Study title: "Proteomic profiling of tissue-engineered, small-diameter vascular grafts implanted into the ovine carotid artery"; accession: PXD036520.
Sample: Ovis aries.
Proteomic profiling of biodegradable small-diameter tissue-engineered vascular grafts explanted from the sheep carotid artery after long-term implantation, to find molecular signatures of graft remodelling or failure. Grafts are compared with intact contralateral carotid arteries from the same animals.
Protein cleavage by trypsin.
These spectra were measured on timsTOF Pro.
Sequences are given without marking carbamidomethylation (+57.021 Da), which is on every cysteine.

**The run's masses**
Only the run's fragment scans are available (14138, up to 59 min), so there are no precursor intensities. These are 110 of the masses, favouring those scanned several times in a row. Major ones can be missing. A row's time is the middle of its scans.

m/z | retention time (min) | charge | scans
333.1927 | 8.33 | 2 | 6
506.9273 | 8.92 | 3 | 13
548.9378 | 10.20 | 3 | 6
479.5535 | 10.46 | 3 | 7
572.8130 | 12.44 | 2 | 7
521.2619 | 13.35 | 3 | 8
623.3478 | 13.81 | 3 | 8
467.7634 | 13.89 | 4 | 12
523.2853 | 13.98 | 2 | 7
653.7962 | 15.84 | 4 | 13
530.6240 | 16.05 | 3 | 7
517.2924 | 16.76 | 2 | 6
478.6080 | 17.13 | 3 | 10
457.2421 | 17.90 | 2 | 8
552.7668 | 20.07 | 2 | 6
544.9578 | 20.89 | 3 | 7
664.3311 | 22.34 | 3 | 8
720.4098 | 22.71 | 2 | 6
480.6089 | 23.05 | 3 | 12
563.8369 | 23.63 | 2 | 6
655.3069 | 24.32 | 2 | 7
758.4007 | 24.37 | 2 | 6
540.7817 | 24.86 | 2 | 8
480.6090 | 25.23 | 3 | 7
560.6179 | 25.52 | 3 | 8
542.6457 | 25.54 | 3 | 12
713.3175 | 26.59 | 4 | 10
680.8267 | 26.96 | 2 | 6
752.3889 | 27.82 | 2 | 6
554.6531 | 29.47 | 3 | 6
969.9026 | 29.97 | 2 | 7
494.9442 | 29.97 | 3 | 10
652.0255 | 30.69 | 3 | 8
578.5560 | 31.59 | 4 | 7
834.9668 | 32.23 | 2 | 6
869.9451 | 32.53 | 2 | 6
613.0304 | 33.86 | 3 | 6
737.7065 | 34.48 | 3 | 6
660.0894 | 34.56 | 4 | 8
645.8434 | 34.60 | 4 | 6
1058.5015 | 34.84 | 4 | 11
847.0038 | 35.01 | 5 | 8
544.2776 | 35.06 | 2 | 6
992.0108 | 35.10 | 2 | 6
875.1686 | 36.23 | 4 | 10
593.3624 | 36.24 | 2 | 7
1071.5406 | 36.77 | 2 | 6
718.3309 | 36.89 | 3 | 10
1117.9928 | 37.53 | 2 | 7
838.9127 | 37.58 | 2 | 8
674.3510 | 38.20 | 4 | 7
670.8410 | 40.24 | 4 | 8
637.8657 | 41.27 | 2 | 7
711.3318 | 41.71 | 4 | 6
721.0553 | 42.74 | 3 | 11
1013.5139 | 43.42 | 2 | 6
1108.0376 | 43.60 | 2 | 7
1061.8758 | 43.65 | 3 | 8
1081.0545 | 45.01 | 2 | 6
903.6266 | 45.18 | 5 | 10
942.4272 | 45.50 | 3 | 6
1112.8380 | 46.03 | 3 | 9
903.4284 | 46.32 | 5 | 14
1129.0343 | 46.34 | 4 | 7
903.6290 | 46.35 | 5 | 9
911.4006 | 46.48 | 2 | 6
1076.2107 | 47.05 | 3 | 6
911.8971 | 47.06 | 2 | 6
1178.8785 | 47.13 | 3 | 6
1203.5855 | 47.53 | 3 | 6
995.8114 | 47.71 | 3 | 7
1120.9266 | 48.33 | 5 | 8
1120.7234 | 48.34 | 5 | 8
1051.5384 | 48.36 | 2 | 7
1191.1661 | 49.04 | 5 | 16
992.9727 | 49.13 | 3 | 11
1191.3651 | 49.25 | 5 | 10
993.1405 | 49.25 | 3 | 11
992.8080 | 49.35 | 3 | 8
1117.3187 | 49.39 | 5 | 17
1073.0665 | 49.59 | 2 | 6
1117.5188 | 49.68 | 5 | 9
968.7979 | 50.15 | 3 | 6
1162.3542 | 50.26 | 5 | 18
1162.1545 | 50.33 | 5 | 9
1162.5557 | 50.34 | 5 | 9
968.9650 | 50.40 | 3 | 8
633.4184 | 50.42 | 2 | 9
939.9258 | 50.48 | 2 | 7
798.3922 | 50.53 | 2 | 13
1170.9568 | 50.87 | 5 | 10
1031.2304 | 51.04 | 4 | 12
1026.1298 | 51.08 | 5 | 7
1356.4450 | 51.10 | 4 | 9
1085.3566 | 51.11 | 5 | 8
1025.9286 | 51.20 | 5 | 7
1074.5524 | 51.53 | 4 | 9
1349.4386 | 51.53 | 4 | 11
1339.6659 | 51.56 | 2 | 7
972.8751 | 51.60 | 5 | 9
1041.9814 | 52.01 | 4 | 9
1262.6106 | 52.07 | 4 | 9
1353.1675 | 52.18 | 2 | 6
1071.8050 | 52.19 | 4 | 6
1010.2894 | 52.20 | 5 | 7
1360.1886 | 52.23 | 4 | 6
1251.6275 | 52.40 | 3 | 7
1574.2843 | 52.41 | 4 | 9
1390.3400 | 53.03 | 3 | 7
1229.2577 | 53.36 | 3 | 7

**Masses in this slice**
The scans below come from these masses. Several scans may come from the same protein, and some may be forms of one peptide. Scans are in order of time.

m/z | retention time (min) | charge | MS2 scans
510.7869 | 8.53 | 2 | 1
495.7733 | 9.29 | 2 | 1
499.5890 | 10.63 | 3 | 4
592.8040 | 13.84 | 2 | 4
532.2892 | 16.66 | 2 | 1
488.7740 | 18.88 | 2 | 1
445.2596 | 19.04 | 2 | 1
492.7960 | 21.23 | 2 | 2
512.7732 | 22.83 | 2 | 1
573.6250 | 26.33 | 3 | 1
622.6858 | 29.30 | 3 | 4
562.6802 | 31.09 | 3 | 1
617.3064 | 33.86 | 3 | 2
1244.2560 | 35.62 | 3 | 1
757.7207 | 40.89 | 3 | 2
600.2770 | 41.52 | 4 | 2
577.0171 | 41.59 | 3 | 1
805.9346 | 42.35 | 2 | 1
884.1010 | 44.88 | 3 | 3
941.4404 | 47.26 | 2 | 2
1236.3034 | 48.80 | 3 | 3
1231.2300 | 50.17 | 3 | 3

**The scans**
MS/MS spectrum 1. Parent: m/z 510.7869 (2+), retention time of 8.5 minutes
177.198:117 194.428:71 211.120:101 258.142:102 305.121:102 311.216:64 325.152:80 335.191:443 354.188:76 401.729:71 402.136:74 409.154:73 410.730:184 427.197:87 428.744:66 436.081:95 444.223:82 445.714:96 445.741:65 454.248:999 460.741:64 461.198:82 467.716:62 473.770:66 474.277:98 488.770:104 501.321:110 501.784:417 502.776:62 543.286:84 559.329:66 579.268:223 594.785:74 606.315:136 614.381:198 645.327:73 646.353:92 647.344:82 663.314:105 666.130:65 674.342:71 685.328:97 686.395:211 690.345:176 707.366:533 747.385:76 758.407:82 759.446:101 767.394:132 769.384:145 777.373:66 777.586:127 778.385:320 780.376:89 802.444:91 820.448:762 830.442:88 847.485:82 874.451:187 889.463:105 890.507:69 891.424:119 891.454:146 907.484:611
Rank 1: LSITRDTSK
Reliability: 50%
Runners-up: ISITRDTSK - 50%
Leucine and isoleucine cannot be told apart here.
Fragment matches under the best match:
335.191,y3
606.315,y5
707.366,y6
354.188,y6 2+
820.448,y7
410.730,y7 2+
907.484,y8
454.248,y8 2+
686.395,b6
874.451,b8
690.345,y6-NH3
802.444,y7-H2O
401.729,y7-H2O 2+
889.463,y8-H2O
445.741,y8-NH3 2+
501.784,prec-H2O 2+

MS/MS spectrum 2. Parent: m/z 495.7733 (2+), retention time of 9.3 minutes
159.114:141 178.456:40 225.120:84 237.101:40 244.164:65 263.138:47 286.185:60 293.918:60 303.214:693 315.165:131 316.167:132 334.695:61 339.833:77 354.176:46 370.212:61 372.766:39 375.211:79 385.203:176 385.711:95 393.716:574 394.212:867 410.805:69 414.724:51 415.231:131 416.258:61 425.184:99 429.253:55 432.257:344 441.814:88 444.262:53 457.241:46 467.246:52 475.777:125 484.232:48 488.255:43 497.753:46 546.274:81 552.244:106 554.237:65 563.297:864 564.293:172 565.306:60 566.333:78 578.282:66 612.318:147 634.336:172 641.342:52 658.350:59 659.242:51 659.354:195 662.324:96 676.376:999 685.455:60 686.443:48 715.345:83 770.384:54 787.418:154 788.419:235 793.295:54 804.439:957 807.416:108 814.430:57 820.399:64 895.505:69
Rank 1: SVQLMEKR
Reliability: 99%
Fragment matches:
303.214,y2
432.257,y3
563.297,y4
676.376,y5
804.439,y6
315.165,b3
286.185,y2-NH3
415.231,y3-NH3
546.274,y4-NH3
659.354,y5-NH3
787.418,y6-NH3
393.716,y6-H2O 2+
394.212,y6-NH3 2+
159.114,a2

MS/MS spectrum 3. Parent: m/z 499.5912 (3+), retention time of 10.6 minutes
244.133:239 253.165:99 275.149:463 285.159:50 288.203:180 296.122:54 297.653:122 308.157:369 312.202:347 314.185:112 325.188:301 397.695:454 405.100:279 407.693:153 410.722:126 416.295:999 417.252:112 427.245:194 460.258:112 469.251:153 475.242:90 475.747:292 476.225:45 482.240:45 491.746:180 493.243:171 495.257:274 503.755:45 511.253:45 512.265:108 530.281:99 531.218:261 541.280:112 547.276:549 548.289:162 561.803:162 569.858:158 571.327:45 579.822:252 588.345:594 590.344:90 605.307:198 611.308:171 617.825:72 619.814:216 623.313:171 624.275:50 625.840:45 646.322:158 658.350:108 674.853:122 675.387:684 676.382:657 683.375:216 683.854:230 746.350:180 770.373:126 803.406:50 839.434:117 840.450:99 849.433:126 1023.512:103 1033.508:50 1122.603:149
Rank 1: MDKVGQYSGDLRK
Reliability: 99%
Fragment matches:
416.295,y3
588.345,y5
675.387,y6
1023.512,y9
512.265,y9 2+
1122.603,y10
561.803,y10 2+
625.840,y11 2+
571.327,y5-NH3
658.350,y6-NH3
410.722,y7-H2O 2+
475.242,y8-NH3 2+
503.755,y9-NH3 2+
674.853,y12-NH3 2+

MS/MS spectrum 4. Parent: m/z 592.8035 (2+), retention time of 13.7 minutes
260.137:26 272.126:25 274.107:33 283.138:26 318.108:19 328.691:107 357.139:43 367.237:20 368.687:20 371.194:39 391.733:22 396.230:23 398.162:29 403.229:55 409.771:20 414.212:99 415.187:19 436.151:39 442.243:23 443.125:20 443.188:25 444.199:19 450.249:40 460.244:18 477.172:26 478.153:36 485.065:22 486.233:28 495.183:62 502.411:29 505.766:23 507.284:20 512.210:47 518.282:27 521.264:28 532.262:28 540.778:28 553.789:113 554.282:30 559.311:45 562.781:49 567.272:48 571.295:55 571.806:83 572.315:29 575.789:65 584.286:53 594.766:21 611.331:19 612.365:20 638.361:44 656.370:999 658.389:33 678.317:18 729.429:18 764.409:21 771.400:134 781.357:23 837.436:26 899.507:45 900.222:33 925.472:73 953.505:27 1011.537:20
Rank 1: not identified

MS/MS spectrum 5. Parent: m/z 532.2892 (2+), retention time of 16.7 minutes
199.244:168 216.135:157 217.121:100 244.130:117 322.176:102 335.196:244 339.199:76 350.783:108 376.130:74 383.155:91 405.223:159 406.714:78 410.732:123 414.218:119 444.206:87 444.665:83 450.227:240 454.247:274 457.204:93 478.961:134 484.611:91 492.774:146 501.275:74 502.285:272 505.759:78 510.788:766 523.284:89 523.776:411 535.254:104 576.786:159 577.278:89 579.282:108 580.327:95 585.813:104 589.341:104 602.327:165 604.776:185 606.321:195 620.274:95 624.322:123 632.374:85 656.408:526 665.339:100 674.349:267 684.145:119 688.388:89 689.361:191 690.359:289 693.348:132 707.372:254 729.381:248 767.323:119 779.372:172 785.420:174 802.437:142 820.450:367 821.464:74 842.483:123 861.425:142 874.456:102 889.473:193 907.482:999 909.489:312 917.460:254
Rank 1: [Carbamyl]-LSITRDTSK
Reliability: 75%
Runners-up: [Carbamyl]-ISITRDTSK - 10%
Leucine and isoleucine cannot be told apart here.
Fragment matches under the best match:
335.196,y3
450.227,y4
606.321,y5
707.372,y6
820.450,y7
410.732,y7 2+
907.482,y8
454.247,y8 2+
244.130,b2
729.381,b6
917.460,b8
217.121,y2-NH3
689.361,y6-H2O
802.437,y7-H2O
889.473,y8-H2O
339.199,b3-H2O
406.714,b7-H2O 2+
216.135,a2
523.284,prec-H2O 2+
523.776,prec-NH3 2+

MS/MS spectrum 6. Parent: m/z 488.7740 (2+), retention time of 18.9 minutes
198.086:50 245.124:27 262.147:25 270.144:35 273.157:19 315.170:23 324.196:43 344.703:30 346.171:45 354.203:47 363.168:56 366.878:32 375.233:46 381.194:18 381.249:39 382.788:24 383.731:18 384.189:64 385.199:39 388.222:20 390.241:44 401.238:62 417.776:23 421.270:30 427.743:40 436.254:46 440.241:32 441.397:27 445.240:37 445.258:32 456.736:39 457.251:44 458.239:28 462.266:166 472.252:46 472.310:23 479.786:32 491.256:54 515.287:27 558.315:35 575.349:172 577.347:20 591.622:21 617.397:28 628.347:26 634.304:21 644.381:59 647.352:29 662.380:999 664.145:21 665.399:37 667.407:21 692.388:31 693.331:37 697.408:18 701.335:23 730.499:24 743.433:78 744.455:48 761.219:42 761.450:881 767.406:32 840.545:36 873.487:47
Rank 1: SQVSLSLRS
Reliability: 99%
Fragment matches:
262.147,y2
375.233,y3
462.266,y4
575.349,y5
662.380,y6
761.450,y7
445.258,y8 2+
315.170,b3
515.287,b5
436.254,b8 2+
245.124,y2-NH3
445.240,y4-NH3
558.315,y5-NH3
644.381,y6-H2O
743.433,y7-H2O
198.086,b2-H2O
384.189,b4-H2O
427.743,b8-NH3 2+
401.238,int SLSL

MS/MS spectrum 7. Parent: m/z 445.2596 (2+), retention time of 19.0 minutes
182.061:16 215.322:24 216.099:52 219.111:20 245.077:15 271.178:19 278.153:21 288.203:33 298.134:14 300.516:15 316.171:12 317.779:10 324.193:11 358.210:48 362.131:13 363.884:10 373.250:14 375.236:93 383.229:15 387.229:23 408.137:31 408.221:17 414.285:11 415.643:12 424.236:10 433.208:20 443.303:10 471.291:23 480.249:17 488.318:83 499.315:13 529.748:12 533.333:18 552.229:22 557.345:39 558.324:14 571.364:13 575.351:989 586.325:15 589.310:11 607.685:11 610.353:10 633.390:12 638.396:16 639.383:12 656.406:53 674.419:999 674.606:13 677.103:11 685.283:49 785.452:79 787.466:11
Against scan 6, the neutral mass is about 87.03 Da lighter. Shifted by that mass: that scan's y3 to 288.203 (y2 here), y4 to 375.236 (y3 here), y5 to 488.318 (y4 here), y6 to 575.351 (y5 here), y7 to 674.419 (y6 here).
Rank 1: SQVSLSLR
Reliability: 99%
Fragment matches:
288.203,y2
375.236,y3
488.318,y4
575.351,y5
674.419,y6
216.099,b2
271.178,y2-NH3
358.210,y3-NH3
471.291,y4-NH3
557.345,y5-H2O
558.324,y5-NH3
656.406,y6-H2O
785.452,y7-NH3

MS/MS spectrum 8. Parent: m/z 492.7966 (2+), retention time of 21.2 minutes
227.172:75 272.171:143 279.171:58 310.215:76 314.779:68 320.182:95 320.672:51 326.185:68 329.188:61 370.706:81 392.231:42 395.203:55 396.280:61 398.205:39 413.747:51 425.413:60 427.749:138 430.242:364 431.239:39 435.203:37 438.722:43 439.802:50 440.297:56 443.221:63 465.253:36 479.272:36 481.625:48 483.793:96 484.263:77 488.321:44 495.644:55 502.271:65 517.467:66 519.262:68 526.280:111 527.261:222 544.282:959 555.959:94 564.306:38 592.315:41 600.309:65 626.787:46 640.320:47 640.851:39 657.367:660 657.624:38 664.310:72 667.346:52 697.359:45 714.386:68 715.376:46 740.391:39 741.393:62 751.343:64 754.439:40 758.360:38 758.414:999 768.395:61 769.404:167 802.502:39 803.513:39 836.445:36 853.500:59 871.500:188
Rank 1: LLTLNSAPR
Reliability: 99%
Fragment matches:
272.171,y2
430.242,y4
544.282,y5
657.367,y6
329.188,y6 2+
758.414,y7
871.500,y8
227.172,b2
326.185,y3-NH3
527.261,y5-NH3
320.182,y6-H2O 2+
320.672,y6-NH3 2+
741.393,y7-NH3
370.706,y7-H2O 2+
310.215,b3-H2O
483.793,prec-H2O 2+

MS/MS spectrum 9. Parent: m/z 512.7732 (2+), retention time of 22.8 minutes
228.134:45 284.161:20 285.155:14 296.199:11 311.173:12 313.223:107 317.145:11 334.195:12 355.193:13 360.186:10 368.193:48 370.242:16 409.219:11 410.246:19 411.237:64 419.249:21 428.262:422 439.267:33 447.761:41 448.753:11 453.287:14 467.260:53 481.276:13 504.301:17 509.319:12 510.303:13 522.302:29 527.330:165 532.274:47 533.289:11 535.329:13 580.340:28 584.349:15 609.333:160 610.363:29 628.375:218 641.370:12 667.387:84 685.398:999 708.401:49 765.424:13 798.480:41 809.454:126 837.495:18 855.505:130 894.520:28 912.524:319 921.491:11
Rank 1: SQTVSLSFR
Reliability: 90%
Fragment matches:
409.219,y3
522.302,y4
609.333,y5
708.401,y6
809.454,y7
317.145,b3

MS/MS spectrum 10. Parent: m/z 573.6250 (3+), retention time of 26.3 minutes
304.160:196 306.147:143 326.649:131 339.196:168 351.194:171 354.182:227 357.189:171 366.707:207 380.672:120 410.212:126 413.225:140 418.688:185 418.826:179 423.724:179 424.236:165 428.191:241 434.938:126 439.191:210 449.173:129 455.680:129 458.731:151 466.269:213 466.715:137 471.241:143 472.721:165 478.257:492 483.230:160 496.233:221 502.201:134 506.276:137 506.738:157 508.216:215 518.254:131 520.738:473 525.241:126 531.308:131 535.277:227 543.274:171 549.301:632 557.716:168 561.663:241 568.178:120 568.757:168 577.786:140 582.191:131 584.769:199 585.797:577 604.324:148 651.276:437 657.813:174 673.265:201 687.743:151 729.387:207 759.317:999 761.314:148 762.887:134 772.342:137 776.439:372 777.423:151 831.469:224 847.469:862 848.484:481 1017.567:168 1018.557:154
Rank 1: NKNNACGIANLASFPK
Reliability: 90%
Fragment matches:
478.257,y4
549.301,y5
776.439,y7
847.469,y8
424.236,y8 2+
1017.567,y10
357.189,b3
759.317,b7
585.797,b11 2+
525.241,b5-NH3
428.191,b8-NH3 2+
520.738,b10-NH3 2+
306.147,int ASF

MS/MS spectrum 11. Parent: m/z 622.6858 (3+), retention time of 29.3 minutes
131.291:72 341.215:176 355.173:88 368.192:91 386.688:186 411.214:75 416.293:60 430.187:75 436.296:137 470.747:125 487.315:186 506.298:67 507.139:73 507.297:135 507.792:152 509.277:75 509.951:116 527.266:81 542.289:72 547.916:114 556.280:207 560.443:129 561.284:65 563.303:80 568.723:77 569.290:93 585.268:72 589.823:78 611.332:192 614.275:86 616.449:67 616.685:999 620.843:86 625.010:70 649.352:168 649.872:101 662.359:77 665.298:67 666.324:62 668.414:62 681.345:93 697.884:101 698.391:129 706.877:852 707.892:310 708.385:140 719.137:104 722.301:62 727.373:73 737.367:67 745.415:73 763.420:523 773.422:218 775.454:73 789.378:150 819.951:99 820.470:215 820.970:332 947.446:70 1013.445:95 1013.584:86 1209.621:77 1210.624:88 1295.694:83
Rank 1: QVLLN[Deamidated]GVQPSRADALVGK
Reliability: 85%
Fragment matches:
416.293,y4
487.315,y5
1013.584,y10
507.297,y10 2+
620.843,y12 2+
649.352,y13 2+
706.877,y14 2+
763.420,y15 2+
509.277,y15 3+
819.951,y16 2+
341.215,b3
697.884,y14-H2O 2+
436.296,b4-H2O
708.385,b7-NH3
681.345,b13-H2O 2+
773.422,b15-H2O 2+
616.685,prec-H2O 3+
698.391,y14-H2O 2+ 13C

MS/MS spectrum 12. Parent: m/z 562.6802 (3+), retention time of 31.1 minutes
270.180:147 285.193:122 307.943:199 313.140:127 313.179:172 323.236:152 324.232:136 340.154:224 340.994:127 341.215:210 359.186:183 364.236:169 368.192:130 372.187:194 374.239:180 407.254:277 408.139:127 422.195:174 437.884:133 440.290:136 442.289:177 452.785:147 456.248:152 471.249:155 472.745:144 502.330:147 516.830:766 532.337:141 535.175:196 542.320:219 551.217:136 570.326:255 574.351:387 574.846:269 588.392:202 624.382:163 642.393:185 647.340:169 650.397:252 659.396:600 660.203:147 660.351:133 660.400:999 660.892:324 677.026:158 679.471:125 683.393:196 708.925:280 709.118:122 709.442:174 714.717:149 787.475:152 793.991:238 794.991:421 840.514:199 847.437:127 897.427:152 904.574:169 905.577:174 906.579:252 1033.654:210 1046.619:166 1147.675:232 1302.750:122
Rank 1: VGLVAVDKGVFVLNKK
Reliability: 99%
Fragment matches:
502.330,y4
904.574,y8
452.785,y8 2+
516.830,y9 2+
1147.675,y10
574.351,y10 2+
659.396,y12 2+
708.925,y13 2+
793.991,y15 2+
270.180,b3
440.290,b5
650.397,y12-H2O 2+
285.193,int KGV
341.215,int GLVA
905.577,y8 13C

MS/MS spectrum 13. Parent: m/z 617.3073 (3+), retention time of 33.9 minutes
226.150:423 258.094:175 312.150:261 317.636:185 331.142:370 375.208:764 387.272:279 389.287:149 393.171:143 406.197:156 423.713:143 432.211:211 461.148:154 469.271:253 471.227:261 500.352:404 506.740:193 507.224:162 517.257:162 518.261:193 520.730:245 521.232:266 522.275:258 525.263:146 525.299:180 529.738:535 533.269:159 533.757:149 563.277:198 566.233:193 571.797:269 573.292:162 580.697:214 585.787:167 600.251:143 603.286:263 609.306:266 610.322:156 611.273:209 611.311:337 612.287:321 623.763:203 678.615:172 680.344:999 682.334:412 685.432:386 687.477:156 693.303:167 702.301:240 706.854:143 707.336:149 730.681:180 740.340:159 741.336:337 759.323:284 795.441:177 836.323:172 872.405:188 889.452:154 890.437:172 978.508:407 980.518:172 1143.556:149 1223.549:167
Compared with scan 10, the neutral mass is about 131.05 Da heavier. The peaks in common include scan 10's b7 and b11 2+. Moved by the same mass: scan 10's y4 to 609.306 (y5 here), y5 to 680.344 (y6 here), y8 to 978.508 (y9 here).
Rank 1: NKNNACGIANLASFPKM
Reliability: 99%
Fragment matches:
375.208,y3
522.275,y4
609.306,y5
680.344,y6
978.508,y9
471.227,b4
702.301,b6
759.323,b7
872.405,b8
585.787,b11 2+
889.452,y8-H2O
890.437,y8-NH3
520.730,b10-NH3 2+
331.142,int CGI
521.232,b10-NH3 2+ 13C

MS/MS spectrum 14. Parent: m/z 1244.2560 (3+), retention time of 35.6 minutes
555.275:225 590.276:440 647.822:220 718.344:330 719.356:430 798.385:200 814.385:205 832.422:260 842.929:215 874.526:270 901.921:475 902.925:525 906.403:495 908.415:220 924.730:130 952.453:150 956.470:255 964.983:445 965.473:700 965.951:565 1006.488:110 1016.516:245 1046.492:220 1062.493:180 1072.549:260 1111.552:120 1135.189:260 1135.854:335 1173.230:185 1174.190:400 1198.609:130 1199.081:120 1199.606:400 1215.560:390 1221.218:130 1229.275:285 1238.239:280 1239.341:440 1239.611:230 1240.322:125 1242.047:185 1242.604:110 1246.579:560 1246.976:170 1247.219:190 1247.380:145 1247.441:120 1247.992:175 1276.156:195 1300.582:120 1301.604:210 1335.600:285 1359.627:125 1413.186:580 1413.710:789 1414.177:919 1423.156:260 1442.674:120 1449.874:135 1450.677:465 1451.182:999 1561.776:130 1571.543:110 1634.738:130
Rank 1: TLNPEYLGQDGVQREEVPAADLSDQVPDTESETK
Reliability: 60%
Fragment matches:
906.403,y8
1335.600,y12
1634.738,y15
901.921,y17 2+
1450.677,y27 2+
555.275,b5
718.344,b6
1016.516,b9
964.983,b17 2+
1198.609,b22 2+
1413.186,b26 2+
814.385,b7-NH3
956.470,b17-NH3 2+
1238.239,prec-H2O 3+
1451.182,y27 2+ 13C

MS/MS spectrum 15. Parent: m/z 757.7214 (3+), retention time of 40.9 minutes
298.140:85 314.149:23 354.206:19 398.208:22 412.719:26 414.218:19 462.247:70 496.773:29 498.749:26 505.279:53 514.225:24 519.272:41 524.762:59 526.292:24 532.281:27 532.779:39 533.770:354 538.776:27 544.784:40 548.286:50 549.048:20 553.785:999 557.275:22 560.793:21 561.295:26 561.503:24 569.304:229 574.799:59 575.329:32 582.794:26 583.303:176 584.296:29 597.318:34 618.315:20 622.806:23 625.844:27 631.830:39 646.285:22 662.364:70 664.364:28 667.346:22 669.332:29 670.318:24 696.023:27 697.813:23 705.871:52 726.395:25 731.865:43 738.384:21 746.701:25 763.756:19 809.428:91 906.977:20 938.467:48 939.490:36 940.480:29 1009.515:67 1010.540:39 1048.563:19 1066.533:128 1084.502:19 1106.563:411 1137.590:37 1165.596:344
Rank 1: AGGPGLERAEAGVPAEFSIWTR
Reliability: 99%
Fragment matches:
462.247,y3
575.329,y4
662.364,y5
1106.563,y9
553.785,y9 2+
738.384,b8
809.428,b9
938.467,b10
1009.515,b11
1066.533,b12
533.770,b12 2+
1165.596,b13
583.303,b13 2+
631.830,b14 2+
667.346,b15 2+
731.865,b16 2+
544.784,y9-H2O 2+
524.762,b12-H2O 2+
298.140,int PAE

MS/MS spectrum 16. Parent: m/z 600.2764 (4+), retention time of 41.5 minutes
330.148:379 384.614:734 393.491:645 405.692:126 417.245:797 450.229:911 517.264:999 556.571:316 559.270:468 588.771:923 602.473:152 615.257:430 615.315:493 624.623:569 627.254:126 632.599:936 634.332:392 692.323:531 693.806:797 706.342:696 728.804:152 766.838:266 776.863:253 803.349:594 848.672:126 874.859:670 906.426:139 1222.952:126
Rank 1: no peptide assigned

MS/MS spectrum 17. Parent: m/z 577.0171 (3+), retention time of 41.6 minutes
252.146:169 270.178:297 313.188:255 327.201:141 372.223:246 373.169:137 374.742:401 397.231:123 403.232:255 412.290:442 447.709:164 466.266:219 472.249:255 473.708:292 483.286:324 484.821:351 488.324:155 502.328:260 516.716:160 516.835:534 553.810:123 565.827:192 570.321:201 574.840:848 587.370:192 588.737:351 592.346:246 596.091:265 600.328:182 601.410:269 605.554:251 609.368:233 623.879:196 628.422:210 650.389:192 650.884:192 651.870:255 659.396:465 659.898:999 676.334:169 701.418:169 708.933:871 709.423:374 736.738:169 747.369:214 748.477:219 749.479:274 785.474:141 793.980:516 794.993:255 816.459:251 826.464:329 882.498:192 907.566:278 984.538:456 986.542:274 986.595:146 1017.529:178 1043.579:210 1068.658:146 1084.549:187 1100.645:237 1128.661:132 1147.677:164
Relative to scan 12, this peptide measures about 43.01 Da heavier. Recurring here: scan 12's y4, y9 2+, y10, y12 2+, y13 2+ and y15 2+. Moved by the same mass: that scan's b3 to 313.188.
Rank 1: [Carbamyl]-VGLVAVDKGVFVLNKK
Reliability: 70%
Fragment matches:
502.328,y4
601.410,y5
748.477,y6
374.742,y6 2+
516.835,y9 2+
1147.677,y10
623.879,y11 2+
659.396,y12 2+
708.933,y13 2+
793.980,y15 2+
313.188,b3
483.286,b5
882.498,b9
1128.661,b11
372.223,y3-NH3
565.827,y10-NH3 2+
650.389,y12-H2O 2+
650.884,y12-NH3 2+
785.474,y15-NH3 2+
1100.645,a11
327.201,int VLN
403.232,int GVFV

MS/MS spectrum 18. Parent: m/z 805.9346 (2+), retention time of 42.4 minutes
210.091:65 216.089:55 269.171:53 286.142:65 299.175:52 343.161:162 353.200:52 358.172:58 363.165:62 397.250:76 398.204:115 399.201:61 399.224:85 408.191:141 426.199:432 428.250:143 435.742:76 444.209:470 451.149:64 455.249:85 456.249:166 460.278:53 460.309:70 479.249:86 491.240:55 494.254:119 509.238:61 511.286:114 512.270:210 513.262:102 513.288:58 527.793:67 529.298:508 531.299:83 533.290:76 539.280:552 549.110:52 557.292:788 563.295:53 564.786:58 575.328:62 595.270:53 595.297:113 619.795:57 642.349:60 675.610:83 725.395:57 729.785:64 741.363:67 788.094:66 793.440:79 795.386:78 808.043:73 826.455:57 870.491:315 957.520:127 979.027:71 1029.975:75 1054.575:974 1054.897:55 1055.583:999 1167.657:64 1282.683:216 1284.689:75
Rank 1: TGGLDLPSPPTDSLLK
Reliability: 90%
Fragment matches:
460.309,y4
575.328,y5
870.491,y8
435.742,y8 2+
957.520,y9
1054.575,y10
527.793,y10 2+
1167.657,y11
1282.683,y12
444.209,b5
557.292,b6
741.363,b8
426.199,b5-H2O
539.280,b6-H2O
529.298,a6
343.161,int GGLD
399.224,int GLDL
595.270,int PSPPTD
1055.583,y10 13C

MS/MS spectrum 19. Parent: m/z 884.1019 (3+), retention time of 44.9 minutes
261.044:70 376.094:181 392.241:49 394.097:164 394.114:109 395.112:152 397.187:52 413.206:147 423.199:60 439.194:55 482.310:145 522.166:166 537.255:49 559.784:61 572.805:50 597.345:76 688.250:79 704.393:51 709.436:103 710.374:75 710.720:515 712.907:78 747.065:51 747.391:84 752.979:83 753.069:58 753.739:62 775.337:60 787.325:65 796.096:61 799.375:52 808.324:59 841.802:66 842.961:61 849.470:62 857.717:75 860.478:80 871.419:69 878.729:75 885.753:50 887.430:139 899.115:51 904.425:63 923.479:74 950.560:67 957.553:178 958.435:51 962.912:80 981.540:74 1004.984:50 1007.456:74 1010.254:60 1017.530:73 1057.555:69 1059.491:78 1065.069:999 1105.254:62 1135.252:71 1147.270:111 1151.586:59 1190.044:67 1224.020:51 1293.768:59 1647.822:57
Rank 1: no confident match

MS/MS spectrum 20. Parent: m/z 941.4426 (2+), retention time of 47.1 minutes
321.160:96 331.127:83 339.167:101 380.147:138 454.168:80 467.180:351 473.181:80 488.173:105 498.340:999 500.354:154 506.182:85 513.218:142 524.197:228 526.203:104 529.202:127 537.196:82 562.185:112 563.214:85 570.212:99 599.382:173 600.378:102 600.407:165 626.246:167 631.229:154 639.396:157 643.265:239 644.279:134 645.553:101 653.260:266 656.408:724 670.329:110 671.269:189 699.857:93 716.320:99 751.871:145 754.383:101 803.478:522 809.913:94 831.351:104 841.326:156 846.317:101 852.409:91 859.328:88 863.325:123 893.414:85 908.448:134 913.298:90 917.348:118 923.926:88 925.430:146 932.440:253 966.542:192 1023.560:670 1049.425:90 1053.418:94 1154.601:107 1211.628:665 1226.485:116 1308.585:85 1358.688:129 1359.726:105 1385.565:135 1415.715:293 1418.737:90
Rank 1: YTDSGFGMGYFGTPLIR
Reliability: 99%
Fragment matches:
498.340,y4
599.382,y5
656.408,y6
803.478,y7
966.542,y8
1023.560,y9
1154.601,y10
1211.628,y11
1358.688,y12
1415.715,y13
751.871,y14 2+
380.147,b3
467.180,b4
524.197,b5
671.269,b6
859.328,b8
1226.485,b11
699.857,y13-NH3 2+
506.182,b5-H2O
653.260,b6-H2O
841.326,b8-H2O
932.440,prec-H2O 2+

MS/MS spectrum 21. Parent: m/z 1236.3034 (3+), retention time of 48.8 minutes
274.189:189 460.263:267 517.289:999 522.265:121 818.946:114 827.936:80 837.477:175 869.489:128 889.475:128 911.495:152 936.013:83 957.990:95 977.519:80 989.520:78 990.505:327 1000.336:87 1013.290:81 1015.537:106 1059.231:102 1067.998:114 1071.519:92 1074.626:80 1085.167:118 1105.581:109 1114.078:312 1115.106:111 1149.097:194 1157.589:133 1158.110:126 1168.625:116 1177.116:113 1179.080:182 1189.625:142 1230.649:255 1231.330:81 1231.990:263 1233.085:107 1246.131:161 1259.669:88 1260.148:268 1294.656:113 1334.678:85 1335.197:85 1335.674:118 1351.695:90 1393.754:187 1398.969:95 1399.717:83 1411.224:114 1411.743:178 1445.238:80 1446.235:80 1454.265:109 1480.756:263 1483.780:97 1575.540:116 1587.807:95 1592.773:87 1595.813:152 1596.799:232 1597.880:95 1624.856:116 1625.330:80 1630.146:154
Rank 1: LQESGPSLVKPSQTLSLTCTVSGFSLTSNAVGWVR
Reliability: 90%
Fragment matches:
274.189,y2
460.263,y3
517.289,y4
989.520,y9
1189.625,y11
1480.756,y14
1071.519,y20 2+
1334.678,y25 2+
1625.330,y31 2+
911.495,b9
1351.695,b13
1114.078,b21 2+
1157.589,b22 2+
1259.669,b24 2+
1595.813,b31 2+
1587.807,y30-H2O 2+
1105.581,b21-NH3 2+
1149.097,b22-NH3 2+
1177.116,b23-H2O 2+
1294.656,b25-NH3 2+
1445.238,b28-NH3 2+
1230.649,prec-NH3 3+

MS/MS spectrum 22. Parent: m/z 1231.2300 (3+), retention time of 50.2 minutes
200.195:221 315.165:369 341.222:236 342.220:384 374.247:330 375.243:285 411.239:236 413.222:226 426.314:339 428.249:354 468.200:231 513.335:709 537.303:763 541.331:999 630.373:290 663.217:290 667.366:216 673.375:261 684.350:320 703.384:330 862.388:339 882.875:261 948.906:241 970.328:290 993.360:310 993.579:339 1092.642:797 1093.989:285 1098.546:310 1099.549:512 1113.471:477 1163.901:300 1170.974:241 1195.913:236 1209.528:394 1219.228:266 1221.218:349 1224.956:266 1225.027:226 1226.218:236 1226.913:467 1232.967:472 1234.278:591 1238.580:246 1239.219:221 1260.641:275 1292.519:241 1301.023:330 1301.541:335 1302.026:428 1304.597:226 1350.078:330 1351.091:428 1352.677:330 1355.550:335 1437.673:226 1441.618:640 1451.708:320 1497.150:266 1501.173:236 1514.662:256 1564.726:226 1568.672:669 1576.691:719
Rank 1: LLNLSPQNLVDCVSENDGCGGGYMTNAFQYVQK
Reliability: 90%
Fragment matches:
374.247,y3
537.303,y4
1098.546,y9
862.388,y15 2+
1113.471,y20 2+
1350.078,y24 2+
341.222,b3
541.331,b5
993.579,b9
1092.642,b10
428.249,int LNLS

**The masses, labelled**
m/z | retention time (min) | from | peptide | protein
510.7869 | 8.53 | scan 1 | LSITRDTSK (I or L uncertain) | Ig-like domain-containing protein (A0A835ZYS5)
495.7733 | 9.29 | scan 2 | SVQLMEKR | Complement C3 (A0A836AC75)
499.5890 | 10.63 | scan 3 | MDKVGQYSGDLRK | Complement C3 (A0A836AC75)
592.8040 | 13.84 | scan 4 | not assigned | -
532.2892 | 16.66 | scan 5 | [Carbamyl]-LSITRDTSK (I or L uncertain) | Ig-like domain-containing protein (A0A835ZYS5)
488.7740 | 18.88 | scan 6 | SQVSLSLRS | a variant or close relative of Ig-like domain-containing protein (A0A835ZYS5)
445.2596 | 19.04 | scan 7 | SQVSLSLR | a variant or close relative of Ig-like domain-containing protein (A0A835ZYS5)
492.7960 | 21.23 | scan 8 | LLTLNSAPR | Amine oxidase (A0A835ZWH6)
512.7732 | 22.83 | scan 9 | SQTVSLSFR | Motile sperm domain-containing protein 3 (A0A835ZMZ5)
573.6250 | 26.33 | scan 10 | NKNNACGIANLASFPK | CTSK
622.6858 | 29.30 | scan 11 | QVLLN[Deamidated]GVQPSRADALVGK | Complement C3 (A0A836AC75)
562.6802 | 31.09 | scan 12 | VGLVAVDKGVFVLNKK | Complement C3 (A0A836AC75)
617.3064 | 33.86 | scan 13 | NKNNACGIANLASFPKM | CTSK
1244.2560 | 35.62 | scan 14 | TLNPEYLGQDGVQREEVPAADLSDQVPDTESETK (uncertain) | Complement C3 (A0A836AC75), if the peptide is right
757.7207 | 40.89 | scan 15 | AGGPGLERAEAGVPAEFSIWTR | FLNA
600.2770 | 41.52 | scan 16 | not assigned | -
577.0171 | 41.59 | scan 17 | [Carbamyl]-VGLVAVDKGVFVLNKK (uncertain) | Complement C3 (A0A836AC75), if the peptide is right
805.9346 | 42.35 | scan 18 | TGGLDLPSPPTDSLLK | Motile sperm domain-containing protein 3 (A0A835ZMZ5)
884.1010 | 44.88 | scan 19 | not assigned | -
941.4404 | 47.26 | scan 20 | YTDSGFGMGYFGTPLIR | Amine oxidase (A0A835ZWH6)
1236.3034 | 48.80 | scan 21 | LQESGPSLVKPSQTLSLTCTVSGFSLTSNAVGWVR | Ig-like domain-containing protein (A0A835ZYS5)
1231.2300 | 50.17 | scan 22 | LLNLSPQNLVDCVSENDGCGGGYMTNAFQYVQK | CTSK

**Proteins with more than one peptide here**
- Scans 1, 5, 6, 7 and 21: 4 peptides of Ig-like domain-containing protein (JEQ12_008129, A0A835ZYS5) or of its close relatives.
- Scans 2, 3, 11 and 12: 4 peptides of Complement C3 (JEQ12_016412, A0A836AC75). These scans cover residues 279-296, 566-581 and 645-665 of its 1769 residues. Scans 14 and 17 may belong here too.
- Scans 8 and 20: 2 peptides of Amine oxidase (JEQ12_002713, A0A835ZWH6). These scans cover residues 521-529 and 697-713 of its 1076 residues.
- Scans 9 and 18: 2 peptides of Motile sperm domain-containing protein 3 (JEQ12_012663, A0A835ZMZ5). These scans cover residues 73-81 and 376-391 of its 598 residues.
- Scans 10, 13 and 22: 3 peptides of Cathepsin K (CTSK, A0AC11BD06). These scans cover residues 160-192 and 314-330 of its 330 residues.